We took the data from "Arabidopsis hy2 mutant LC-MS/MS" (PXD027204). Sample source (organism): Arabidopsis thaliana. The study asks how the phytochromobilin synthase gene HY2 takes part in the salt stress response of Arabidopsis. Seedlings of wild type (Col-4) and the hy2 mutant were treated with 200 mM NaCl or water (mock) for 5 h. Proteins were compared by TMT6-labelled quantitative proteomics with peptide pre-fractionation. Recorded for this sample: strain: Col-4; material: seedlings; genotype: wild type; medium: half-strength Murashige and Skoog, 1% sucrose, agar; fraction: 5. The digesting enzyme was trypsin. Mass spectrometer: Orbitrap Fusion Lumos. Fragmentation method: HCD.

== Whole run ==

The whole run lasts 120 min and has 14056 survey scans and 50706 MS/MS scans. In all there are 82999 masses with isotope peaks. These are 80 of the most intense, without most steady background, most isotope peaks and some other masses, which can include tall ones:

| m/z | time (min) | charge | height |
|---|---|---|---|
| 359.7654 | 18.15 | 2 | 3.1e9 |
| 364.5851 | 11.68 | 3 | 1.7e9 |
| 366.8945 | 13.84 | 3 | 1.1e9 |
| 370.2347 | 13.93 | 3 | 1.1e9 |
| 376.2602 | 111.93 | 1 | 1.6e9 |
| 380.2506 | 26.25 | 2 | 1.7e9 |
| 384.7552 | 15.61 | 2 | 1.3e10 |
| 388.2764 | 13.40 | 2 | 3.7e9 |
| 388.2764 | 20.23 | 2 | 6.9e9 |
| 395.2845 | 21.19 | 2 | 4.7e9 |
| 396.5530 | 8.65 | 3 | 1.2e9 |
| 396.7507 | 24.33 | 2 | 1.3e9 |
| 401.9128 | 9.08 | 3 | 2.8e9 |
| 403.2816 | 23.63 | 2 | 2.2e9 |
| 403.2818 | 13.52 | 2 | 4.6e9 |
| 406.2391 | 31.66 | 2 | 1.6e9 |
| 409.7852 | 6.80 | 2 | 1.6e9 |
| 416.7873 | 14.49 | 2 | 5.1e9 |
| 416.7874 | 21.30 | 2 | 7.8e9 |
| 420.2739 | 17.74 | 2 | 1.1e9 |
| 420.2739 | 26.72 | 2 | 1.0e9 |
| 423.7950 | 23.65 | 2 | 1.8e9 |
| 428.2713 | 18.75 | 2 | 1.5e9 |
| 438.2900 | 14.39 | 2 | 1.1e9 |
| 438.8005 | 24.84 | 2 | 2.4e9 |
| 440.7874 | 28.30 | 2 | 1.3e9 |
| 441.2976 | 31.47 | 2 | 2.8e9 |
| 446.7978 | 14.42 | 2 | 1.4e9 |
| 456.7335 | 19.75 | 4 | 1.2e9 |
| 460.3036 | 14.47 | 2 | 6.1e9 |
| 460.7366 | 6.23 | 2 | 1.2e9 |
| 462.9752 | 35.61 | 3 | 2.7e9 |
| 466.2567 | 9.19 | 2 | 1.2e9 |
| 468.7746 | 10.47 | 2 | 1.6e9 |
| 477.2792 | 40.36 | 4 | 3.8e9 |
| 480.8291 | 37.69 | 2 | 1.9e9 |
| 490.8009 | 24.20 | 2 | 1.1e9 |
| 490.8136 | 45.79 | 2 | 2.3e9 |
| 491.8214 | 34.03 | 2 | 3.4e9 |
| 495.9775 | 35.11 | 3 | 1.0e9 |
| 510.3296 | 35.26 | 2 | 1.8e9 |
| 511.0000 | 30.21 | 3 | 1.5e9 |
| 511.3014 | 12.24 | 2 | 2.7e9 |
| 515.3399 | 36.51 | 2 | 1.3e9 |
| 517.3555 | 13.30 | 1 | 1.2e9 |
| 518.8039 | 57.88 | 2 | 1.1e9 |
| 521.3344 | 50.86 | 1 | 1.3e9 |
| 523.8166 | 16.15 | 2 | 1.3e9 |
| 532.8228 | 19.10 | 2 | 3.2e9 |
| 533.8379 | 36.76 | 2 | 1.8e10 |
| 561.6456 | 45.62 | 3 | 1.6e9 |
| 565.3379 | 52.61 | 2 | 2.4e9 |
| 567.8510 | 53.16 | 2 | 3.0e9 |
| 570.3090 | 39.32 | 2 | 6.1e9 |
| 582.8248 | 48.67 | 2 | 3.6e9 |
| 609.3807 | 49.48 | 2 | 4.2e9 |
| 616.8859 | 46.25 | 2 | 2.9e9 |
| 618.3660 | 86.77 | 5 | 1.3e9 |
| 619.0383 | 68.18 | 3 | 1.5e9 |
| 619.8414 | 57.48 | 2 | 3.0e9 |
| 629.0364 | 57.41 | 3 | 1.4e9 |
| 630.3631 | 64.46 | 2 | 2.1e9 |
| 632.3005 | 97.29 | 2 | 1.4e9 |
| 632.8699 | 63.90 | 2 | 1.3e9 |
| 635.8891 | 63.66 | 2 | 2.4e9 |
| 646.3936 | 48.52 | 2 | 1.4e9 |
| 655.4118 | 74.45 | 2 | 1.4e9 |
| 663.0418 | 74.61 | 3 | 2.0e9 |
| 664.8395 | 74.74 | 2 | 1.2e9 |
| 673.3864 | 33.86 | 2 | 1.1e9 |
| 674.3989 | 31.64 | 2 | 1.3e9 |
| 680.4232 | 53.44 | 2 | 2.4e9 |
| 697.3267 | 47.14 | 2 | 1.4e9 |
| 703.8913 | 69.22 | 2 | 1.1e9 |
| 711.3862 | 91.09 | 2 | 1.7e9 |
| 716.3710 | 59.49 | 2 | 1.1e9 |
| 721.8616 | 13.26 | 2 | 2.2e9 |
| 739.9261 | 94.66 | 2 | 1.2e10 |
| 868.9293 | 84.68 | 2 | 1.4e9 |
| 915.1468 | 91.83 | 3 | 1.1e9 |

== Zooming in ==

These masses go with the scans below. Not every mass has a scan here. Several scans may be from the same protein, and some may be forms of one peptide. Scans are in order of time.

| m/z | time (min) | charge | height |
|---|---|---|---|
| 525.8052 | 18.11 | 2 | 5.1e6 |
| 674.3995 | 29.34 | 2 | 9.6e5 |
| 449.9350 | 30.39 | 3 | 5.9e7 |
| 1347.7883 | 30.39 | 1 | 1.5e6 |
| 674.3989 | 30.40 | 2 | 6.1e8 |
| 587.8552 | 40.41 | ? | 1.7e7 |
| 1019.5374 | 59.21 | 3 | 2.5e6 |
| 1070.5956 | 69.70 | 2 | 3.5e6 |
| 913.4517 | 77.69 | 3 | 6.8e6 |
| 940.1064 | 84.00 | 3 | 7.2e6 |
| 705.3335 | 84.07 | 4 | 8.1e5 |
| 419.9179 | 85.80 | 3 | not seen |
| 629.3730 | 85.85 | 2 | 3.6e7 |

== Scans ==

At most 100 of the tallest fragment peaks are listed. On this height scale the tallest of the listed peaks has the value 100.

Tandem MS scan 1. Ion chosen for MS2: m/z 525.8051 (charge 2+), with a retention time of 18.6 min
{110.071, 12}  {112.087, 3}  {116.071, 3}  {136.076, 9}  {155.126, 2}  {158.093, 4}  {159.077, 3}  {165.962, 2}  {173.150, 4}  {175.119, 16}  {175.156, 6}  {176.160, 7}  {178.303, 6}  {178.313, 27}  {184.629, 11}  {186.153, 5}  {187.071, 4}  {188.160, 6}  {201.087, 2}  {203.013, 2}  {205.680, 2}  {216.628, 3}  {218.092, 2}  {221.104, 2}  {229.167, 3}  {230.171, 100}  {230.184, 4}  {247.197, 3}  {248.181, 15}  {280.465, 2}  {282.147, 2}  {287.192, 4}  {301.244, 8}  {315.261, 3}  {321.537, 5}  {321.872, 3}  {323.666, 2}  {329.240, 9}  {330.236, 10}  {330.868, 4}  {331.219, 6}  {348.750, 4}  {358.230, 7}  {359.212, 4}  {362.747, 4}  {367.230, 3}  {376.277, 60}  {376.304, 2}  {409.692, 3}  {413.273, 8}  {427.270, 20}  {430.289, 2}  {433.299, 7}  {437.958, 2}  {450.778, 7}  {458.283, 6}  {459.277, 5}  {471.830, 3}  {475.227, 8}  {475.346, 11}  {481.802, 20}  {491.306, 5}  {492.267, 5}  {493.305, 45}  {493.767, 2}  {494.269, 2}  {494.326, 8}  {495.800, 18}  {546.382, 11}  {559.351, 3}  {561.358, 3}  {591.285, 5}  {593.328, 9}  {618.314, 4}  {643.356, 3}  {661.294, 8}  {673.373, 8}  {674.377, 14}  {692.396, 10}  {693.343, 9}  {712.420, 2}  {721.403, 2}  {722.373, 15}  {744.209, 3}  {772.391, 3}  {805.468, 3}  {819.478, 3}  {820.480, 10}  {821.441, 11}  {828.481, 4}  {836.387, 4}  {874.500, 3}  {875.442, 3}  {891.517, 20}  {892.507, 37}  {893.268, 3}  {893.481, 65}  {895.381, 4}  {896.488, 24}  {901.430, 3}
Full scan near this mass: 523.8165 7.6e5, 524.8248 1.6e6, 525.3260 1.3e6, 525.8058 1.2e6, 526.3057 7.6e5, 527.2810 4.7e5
ID: unknown

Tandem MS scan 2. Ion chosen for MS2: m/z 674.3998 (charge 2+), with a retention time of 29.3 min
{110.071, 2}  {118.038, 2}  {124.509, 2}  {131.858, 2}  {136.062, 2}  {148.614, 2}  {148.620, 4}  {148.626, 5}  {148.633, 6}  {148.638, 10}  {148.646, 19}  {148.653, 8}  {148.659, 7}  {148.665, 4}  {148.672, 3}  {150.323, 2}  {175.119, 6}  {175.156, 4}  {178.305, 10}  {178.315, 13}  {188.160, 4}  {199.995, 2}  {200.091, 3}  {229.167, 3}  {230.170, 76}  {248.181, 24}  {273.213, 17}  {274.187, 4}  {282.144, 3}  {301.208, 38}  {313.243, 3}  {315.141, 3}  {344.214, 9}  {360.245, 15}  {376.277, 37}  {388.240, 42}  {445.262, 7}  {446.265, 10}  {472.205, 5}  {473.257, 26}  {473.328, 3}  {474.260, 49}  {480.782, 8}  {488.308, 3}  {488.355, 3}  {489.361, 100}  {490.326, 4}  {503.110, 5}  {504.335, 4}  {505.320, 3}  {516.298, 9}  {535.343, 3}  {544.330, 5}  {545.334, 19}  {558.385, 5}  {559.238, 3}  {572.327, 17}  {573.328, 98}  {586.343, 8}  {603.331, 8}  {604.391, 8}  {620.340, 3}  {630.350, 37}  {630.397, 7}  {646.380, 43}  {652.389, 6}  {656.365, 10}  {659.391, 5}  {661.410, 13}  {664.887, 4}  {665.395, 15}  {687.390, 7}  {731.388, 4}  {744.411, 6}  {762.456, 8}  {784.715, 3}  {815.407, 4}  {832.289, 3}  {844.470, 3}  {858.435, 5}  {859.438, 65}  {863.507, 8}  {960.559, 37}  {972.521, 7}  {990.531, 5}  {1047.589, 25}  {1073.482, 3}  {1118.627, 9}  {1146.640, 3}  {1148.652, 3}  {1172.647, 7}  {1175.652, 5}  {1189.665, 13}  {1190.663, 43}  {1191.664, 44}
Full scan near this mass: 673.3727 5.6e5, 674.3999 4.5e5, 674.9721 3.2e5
ID: (tmt)-ASPTTGDIK(tmt) - very strong
Protein: Large ribosomal subunit protein P2z (RPP2A, P51407)
Labelled peaks: whole tag = 230.170; a1 = 273.213; b1 = 301.208; a2 = 360.245; y1 = 376.277; b2 = 388.240; int. PTTGD = 472.205; y7++ = 480.782; y2 = 489.361; b4 = 586.343; y3 = 604.391; a5 = 659.391; y4 = 661.410; parent-H2O++ = 665.395; b5 = 687.390; b6 = 744.411; y5 = 762.456; b7 = 859.438; y6 = 863.507; y7 = 960.559; b8 = 972.521; y8 = 1047.589

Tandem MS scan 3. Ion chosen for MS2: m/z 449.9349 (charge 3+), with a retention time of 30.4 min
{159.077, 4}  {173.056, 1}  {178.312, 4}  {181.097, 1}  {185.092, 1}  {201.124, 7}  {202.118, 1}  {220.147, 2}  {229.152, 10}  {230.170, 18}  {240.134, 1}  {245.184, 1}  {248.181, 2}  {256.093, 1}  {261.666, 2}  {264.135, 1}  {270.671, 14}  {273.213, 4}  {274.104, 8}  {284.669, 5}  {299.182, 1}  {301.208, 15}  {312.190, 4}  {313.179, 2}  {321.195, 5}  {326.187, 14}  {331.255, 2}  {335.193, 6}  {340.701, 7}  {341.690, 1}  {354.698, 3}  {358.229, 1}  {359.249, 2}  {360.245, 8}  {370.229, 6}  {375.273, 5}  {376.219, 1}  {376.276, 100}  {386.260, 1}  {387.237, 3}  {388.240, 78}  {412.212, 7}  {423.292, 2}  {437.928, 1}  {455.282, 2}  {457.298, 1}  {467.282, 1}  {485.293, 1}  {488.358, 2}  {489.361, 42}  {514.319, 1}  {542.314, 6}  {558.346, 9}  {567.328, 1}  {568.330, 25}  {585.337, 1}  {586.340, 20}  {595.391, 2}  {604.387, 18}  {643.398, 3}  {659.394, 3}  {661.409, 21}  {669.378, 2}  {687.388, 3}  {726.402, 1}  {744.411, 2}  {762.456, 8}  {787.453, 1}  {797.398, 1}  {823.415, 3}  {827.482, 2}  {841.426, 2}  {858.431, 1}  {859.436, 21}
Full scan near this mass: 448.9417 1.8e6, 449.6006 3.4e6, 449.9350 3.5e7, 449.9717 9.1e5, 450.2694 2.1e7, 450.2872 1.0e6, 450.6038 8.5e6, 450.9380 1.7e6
The same neutral mass as scan 2, at another charge. The peaks in common include scan 2's b5, b6, b7, y1, y2, y3, y4 and y5.
ID: (tmt)-ASPTTGDIK(tmt) - very strong
Protein: Large ribosomal subunit protein P2z (RPP2A, P51407)
Labelled peaks: int. TG = 159.077; int. GD = 173.056; int. SP = 185.092; whole tag = 230.170; y2++ = 245.184; int. TGD-H2O = 256.093; a1 = 273.213; int. TGD = 274.104; b1 = 301.208; y1-NH3 = 359.249; a2 = 360.245; b2-H2O = 370.229; y1 = 376.276; b2 = 388.240; a3 = 457.298; b3-H2O = 467.282; b3 = 485.293; y2 = 489.361; a4 = 558.346; b4-H2O = 568.330; b4 = 586.340; y3 = 604.387; y4-H2O = 643.398; a5 = 659.394; y4 = 661.409; b5-H2O = 669.378; b5 = 687.388; b6-H2O = 726.402; b6 = 744.411; y5 = 762.456; b7-H2O = 841.426; b7 = 859.436

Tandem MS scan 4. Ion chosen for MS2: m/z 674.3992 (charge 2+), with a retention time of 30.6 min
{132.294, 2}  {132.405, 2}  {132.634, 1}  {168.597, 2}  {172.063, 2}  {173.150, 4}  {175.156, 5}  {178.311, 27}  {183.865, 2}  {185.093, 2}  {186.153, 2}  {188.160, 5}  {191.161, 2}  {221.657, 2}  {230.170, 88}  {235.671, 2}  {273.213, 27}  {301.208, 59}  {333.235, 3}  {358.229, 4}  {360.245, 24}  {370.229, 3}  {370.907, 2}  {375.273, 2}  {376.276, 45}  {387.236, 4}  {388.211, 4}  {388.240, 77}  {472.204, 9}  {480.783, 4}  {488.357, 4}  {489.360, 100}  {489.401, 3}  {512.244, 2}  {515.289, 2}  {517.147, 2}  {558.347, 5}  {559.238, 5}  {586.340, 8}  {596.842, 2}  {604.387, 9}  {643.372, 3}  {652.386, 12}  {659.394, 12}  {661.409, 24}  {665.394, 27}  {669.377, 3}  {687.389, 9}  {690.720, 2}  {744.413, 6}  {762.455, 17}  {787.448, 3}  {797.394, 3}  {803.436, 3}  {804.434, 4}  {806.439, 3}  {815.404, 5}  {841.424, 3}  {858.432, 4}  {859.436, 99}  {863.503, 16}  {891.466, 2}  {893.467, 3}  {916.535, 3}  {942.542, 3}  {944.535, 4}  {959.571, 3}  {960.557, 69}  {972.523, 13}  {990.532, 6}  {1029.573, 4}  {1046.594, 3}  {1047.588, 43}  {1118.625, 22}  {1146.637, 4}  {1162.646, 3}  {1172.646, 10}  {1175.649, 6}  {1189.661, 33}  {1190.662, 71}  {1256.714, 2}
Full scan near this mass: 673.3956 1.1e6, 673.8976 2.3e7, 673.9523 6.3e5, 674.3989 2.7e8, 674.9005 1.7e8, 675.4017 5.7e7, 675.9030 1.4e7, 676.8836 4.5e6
The same neutral mass as scan 3, at another charge and at about the same time. Shared peaks include scan 3's b5, b6, b7, y1, y2, y3, y4 and y5.
ID: (tmt)-ASPTTGDIK(tmt) - very strong
Protein: Large ribosomal subunit protein P2z (RPP2A, P51407)
Labelled peaks: int. SP = 185.093; whole tag = 230.170; a1 = 273.213; b1 = 301.208; a2 = 360.245; b2-H2O = 370.229; y1 = 376.276; b2 = 388.240; int. PTTGD = 472.204; y7++ = 480.783; y2 = 489.360; y8-H2O++ = 515.289; a4 = 558.347; b4 = 586.340; y3 = 604.387; a5 = 659.394; y4 = 661.409; parent-H2O++ = 665.394; b5-H2O = 669.377; b5 = 687.389; b6 = 744.413; y5 = 762.455; b7-H2O = 841.424; b7 = 859.436; y6 = 863.503; y7-H2O = 942.542; y7 = 960.557; b8 = 972.523; y8-H2O = 1029.573; y8 = 1047.588

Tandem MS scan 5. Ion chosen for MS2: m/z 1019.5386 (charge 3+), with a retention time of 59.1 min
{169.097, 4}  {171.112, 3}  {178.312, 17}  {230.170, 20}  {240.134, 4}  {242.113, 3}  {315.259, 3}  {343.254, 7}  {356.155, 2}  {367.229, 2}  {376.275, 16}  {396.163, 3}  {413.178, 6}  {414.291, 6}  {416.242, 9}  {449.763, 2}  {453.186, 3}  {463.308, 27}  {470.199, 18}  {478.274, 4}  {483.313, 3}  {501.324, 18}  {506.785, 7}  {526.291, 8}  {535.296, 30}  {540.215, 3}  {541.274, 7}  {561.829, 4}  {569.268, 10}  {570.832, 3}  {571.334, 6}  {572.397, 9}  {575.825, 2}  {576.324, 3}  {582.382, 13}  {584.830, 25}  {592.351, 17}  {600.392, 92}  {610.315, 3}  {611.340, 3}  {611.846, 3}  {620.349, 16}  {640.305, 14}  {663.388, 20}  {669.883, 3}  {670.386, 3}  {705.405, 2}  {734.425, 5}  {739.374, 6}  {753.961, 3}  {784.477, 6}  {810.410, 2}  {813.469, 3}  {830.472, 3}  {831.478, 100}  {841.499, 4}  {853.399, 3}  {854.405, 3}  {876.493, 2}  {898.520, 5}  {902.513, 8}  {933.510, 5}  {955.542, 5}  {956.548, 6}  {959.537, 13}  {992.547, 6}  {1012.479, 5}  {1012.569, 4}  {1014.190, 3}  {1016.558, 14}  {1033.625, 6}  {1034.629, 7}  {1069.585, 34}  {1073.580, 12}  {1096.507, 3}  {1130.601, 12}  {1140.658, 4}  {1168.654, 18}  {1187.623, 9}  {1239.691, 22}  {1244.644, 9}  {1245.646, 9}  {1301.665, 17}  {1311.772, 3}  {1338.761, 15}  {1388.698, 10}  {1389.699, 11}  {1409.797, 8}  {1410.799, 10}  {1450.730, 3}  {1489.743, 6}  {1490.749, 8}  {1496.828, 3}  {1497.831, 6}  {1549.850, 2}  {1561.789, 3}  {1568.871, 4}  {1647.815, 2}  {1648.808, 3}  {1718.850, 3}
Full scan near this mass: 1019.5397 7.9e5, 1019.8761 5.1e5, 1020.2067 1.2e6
ID: (tmt)-LASVPSGGGGGVAVASATSGGGGGGGAPAAESK(tmt) - very strong
Protein: Large ribosomal subunit protein P2z (RPP2A, P51407)
Labelled peaks: int. AP = 169.097; int. VA = 171.112; whole tag = 230.170; int. APA = 240.134; int. PSG = 242.113; a1 = 315.259; b1 = 343.254; int. PSGGG = 356.155; y1 = 376.275; int. PSGGGG = 413.178; b2 = 414.291; y6++ = 416.242; y2 = 463.308; b3-H2O = 483.313; b3 = 501.324; a4 = 572.397; b4-H2O = 582.382; y3 = 592.351; b4 = 600.392; y4 = 663.388; y5 = 734.425; b6 = 784.477; y6-H2O = 813.469; y6 = 831.478; b7 = 841.499; b8 = 898.520; y7 = 902.513; b9 = 955.542; y8 = 959.537; b10 = 1012.569; y9 = 1016.558; b11 = 1069.585; y10 = 1073.580; y11 = 1130.601; a12 = 1140.658; b12 = 1168.654; y12 = 1187.623; b13 = 1239.691; y13 = 1244.644; y13 iso1 = 1245.646; y14 = 1301.665; b14 = 1338.761; y15 = 1388.698; y15 iso1 = 1389.699; b15 = 1409.797; b15 iso1 = 1410.799; y16 = 1489.743; y16 iso1 = 1490.749; b16 = 1496.828; b16 iso1 = 1497.831; b17-H2O = 1549.850; y18 = 1647.815; y18 iso1 = 1648.808; y19 = 1718.850

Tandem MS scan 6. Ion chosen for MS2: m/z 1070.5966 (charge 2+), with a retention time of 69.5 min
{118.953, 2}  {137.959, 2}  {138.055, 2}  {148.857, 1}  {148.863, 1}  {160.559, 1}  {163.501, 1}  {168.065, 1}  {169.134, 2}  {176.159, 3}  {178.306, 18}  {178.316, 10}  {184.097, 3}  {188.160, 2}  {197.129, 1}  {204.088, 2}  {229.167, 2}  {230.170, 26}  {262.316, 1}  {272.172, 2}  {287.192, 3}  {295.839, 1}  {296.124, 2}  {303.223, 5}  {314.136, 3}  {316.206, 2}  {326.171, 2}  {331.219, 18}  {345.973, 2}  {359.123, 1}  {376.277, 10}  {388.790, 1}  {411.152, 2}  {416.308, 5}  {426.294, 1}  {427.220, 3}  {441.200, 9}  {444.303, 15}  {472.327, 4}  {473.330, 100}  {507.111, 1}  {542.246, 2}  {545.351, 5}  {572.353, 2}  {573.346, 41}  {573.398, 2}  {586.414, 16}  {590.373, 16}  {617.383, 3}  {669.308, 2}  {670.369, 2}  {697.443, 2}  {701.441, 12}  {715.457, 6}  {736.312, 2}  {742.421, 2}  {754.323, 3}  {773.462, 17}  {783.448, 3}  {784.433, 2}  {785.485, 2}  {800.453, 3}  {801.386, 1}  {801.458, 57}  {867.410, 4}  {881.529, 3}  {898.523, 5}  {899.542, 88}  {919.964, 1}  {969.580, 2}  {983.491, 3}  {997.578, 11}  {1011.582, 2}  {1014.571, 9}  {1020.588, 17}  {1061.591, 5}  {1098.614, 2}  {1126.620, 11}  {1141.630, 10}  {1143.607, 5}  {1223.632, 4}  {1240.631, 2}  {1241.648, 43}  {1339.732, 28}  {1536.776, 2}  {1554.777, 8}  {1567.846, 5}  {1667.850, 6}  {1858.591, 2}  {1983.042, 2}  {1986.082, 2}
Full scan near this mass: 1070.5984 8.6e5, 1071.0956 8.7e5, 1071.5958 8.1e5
ID: unknown

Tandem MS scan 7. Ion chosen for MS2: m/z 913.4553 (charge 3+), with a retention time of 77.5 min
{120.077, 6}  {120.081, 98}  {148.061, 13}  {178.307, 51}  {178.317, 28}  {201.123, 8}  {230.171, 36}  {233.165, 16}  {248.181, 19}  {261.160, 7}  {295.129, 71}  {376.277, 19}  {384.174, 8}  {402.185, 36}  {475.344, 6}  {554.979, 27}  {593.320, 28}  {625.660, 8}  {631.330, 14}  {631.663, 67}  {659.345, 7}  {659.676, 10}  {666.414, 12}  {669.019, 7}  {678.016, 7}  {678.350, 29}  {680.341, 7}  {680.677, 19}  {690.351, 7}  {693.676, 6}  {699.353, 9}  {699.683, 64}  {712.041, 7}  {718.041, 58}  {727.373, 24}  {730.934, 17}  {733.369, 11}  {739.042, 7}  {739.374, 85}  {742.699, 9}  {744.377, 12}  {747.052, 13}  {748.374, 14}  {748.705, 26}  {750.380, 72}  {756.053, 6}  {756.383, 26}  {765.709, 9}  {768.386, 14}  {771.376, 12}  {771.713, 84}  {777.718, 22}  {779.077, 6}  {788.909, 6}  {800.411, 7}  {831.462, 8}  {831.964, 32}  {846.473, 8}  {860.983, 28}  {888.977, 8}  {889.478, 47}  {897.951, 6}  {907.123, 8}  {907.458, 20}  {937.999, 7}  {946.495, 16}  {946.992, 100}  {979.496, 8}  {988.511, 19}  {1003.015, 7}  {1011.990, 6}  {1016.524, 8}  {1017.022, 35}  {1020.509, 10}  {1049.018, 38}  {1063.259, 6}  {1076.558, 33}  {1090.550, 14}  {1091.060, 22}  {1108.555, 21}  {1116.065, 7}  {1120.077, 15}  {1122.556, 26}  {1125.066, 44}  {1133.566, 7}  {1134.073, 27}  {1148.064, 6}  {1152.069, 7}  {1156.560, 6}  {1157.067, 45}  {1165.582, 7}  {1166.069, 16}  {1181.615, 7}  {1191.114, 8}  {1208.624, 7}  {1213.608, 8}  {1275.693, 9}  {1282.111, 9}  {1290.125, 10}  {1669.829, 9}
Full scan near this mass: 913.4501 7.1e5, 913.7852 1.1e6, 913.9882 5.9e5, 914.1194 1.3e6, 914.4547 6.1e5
ID: (tmt)-K(tmt)EEK(tmt)EESDDDM(ox)GFSLFE - strong
Protein: Large ribosomal subunit protein P2z (RPP2A, P51407) (or a close relative)
Labelled peaks: imm. F = 120.081; y1 = 148.061; whole tag = 230.171; y2 = 295.129; b5++ = 666.414; b6++ = 730.934; b8++ = 831.964; b9++ = 889.478; b10++ = 946.992; b11-NH3++ = 1011.990; b11++ = 1020.509; b12++ = 1049.018; b13++ = 1122.556; b14-H2O++ = 1157.067; b14++ = 1166.069; b15-H2O++ = 1213.608

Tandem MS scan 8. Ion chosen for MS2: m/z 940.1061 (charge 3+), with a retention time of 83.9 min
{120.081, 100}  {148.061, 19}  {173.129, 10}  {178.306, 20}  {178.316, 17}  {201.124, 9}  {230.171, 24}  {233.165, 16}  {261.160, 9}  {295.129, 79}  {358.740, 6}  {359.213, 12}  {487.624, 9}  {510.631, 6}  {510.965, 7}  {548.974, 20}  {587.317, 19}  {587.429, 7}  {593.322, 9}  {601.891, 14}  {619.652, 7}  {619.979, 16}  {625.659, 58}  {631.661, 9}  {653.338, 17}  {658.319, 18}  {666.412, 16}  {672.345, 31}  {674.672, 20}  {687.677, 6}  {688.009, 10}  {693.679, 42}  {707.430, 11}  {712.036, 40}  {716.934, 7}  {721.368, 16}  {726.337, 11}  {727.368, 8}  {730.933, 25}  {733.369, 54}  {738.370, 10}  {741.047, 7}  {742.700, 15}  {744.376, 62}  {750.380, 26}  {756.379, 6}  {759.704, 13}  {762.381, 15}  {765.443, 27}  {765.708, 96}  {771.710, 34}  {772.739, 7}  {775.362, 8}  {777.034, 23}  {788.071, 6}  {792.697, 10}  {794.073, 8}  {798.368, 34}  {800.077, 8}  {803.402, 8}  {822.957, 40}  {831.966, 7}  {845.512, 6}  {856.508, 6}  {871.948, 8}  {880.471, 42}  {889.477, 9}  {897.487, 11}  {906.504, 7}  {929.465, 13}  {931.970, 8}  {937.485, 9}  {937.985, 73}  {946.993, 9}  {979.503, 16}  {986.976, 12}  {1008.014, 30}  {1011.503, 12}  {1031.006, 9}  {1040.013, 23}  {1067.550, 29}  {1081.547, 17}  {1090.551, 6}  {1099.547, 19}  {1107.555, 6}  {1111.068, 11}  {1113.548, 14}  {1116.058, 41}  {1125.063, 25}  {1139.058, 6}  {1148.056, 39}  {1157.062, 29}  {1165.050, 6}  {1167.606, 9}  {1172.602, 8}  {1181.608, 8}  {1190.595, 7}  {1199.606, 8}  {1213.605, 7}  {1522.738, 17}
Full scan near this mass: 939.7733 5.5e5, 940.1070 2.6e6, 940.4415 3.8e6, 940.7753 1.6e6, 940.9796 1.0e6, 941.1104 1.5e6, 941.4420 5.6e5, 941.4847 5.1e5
Compared with scan 7, this peptide measures about 79.95 Da heavier. The peaks in common include that scan's b5++, b6++, y1 and y2. Moved by the same mass, divided by the ion's charge: scan 7's b8++ to 871.948, b9++ to 929.465, b10++ to 986.976.
ID: (tmt)-K(tmt)EEK(tmt)EES(ph)DDDM(ox)GFSLFE - very strong
Protein: Large ribosomal subunit protein P2z (RPP2A, P51407) (or a close relative)
Labelled peaks: imm. F = 120.081; y1 = 148.061; whole tag = 230.171; y2 = 295.129; b2++ = 358.740; b1 = 587.429; b4++ = 601.891; b5++ = 666.412; b6++ = 730.933; b7-H3PO4++ = 765.443; b8-H3PO4++ = 822.957; b3 = 845.512; b8++ = 871.948; b9-H3PO4++ = 880.471; b9++ = 929.465; b10-H3PO4++ = 937.985; b10++ = 986.976; b11-H3PO4++ = 1011.503; b12-H3PO4++ = 1040.013; b13-H3PO4++ = 1113.548; b14-H3PO4++ = 1157.062; b15-H3PO4++ = 1213.605

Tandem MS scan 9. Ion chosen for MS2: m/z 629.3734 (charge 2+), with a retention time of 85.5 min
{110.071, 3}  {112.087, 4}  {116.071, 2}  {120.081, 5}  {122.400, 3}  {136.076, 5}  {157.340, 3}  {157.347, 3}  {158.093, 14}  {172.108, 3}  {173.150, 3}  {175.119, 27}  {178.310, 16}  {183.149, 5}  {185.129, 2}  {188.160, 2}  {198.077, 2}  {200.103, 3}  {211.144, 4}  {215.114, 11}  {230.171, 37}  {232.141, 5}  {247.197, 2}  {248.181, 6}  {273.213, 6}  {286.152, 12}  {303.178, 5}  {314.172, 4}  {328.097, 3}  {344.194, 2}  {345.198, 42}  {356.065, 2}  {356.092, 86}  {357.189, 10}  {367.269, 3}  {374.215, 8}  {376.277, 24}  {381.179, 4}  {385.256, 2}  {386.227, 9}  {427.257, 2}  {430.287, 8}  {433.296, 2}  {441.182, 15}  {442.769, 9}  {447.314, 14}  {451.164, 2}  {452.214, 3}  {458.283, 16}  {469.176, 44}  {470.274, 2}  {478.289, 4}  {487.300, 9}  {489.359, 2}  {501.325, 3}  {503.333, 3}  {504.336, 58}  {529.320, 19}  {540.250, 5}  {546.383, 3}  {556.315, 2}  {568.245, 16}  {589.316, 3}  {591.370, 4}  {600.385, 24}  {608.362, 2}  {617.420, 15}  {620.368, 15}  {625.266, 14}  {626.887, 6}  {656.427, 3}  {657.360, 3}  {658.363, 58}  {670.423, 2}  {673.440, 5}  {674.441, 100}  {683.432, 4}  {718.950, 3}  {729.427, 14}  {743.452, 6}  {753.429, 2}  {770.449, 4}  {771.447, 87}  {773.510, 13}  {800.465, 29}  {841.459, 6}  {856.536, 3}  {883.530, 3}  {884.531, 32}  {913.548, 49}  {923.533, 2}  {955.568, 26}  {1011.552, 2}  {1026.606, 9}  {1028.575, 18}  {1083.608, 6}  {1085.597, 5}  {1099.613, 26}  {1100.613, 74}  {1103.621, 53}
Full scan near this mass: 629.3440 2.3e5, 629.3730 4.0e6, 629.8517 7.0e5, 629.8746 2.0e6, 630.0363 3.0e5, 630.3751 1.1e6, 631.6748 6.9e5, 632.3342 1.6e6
ID: (tmt)-DLAELIAAGR - very strong
Protein: Large ribosomal subunit protein P2z (RPP2A, P51407) (or a close relative)
Labelled peaks: imm. R-NH3 = 112.087; y1-NH3 = 158.093; y1 = 175.119; int. AAG = 200.103; y2-NH3 = 215.114; whole tag = 230.171; y2 = 232.141; y3-NH3 = 286.152; y3 = 303.178; int. LAE = 314.172; b1 = 345.198; y4-NH3 = 357.189; y4 = 374.215; int. LAEL = 427.257; a2 = 430.287; b2 = 458.283; y5-NH3 = 470.274; y5 = 487.300; a3 = 501.325; b3 = 529.320; y6 = 600.385; parent-H2O++ = 620.368; b4 = 658.363; y7 = 729.427; a5 = 743.452; b5-H2O = 753.429; b5 = 771.447; y8 = 800.465; a6 = 856.536; b6 = 884.531; y9 = 913.548; b7 = 955.568; b8 = 1026.606

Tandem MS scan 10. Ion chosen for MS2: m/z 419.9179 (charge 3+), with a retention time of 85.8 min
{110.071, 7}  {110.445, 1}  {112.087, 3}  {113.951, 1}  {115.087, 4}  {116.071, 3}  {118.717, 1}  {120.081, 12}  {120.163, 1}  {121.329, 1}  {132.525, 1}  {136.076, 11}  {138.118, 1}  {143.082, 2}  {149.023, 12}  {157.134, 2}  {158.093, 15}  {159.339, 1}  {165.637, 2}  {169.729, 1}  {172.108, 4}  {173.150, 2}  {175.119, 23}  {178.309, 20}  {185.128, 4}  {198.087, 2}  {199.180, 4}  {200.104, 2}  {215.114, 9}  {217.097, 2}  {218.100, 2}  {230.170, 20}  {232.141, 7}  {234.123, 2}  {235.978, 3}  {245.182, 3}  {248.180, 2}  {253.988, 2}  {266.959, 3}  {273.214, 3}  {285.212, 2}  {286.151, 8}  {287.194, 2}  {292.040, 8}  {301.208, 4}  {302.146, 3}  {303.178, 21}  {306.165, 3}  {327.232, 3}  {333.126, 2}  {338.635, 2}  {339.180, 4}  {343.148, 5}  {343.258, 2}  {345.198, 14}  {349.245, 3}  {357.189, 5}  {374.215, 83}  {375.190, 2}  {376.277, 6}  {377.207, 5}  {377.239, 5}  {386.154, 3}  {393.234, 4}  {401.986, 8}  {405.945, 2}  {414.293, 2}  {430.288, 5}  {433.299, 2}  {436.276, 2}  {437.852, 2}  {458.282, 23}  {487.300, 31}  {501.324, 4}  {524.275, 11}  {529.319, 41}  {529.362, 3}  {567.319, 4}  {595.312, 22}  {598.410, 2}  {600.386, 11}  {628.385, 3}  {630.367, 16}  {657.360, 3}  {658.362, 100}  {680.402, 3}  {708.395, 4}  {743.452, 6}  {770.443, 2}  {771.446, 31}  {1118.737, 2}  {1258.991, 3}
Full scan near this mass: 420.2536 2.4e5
Same neutral mass as scan 9, in a different charge state and at about the same time. The peaks in common include that scan's b4, b5, y1, y2, y3, y4, y5 and y6.
ID: (tmt)-DLAELIAAGR - very strong
Protein: Large ribosomal subunit protein P2z (RPP2A, P51407) (or a close relative)
Labelled peaks: imm. R-NH3 = 112.087; int. AA-CO = 115.087; int. AA = 143.082; int. LA-CO = 157.134; y1-NH3 = 158.093; y1 = 175.119; int. LA = 185.128; int. AAG = 200.104; y2-NH3 = 215.114; whole tag = 230.170; y2 = 232.141; y3-NH3 = 286.151; y3 = 303.178; b1 = 345.198; y4-NH3 = 357.189; y4 = 374.215; a2 = 430.288; b2 = 458.282; y5 = 487.300; a3 = 501.324; b3 = 529.319; y6 = 600.386; a4 = 630.367; b4 = 658.362; a5 = 743.452; b5 = 771.446

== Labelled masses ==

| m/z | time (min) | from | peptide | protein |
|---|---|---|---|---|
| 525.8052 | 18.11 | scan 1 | unassigned | - |
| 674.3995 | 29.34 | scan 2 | (tmt)-ASPTTGDIK(tmt) | RPP2A |
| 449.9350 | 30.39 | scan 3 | (tmt)-ASPTTGDIK(tmt) | RPP2A |
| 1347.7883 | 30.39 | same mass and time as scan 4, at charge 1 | (tmt)-ASPTTGDIK(tmt) | RPP2A |
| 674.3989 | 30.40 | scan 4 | (tmt)-ASPTTGDIK(tmt) | RPP2A |
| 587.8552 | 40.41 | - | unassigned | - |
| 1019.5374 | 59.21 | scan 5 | (tmt)-LASVPSGGGGGVAVASATSGGGGGGGAPAAESK(tmt) | RPP2A |
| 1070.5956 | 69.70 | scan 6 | unassigned | - |
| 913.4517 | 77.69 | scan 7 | (tmt)-K(tmt)EEK(tmt)EESDDDM(ox)GFSLFE | RPP2A (or a close relative) |
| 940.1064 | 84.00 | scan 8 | (tmt)-K(tmt)EEK(tmt)EES(ph)DDDM(ox)GFSLFE | RPP2A (or a close relative) |
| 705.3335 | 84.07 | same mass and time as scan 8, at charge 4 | (tmt)-K(tmt)EEK(tmt)EES(ph)DDDM(ox)GFSLFE | RPP2A (or a close relative) |
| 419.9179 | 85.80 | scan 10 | (tmt)-DLAELIAAGR | RPP2A (or a close relative) |
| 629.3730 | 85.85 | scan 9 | (tmt)-DLAELIAAGR | RPP2A (or a close relative) |

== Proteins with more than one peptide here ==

- Scans 2, 3, 4, 5, 7, 8, 9 and 10: 4 peptides of Large ribosomal subunit protein P2z (RPP2A, P51407). These scans cover residues 16-24, 50-59, 62-94 and 99-115 of its 115 residues. 2 of the peptides could also come from a close relative.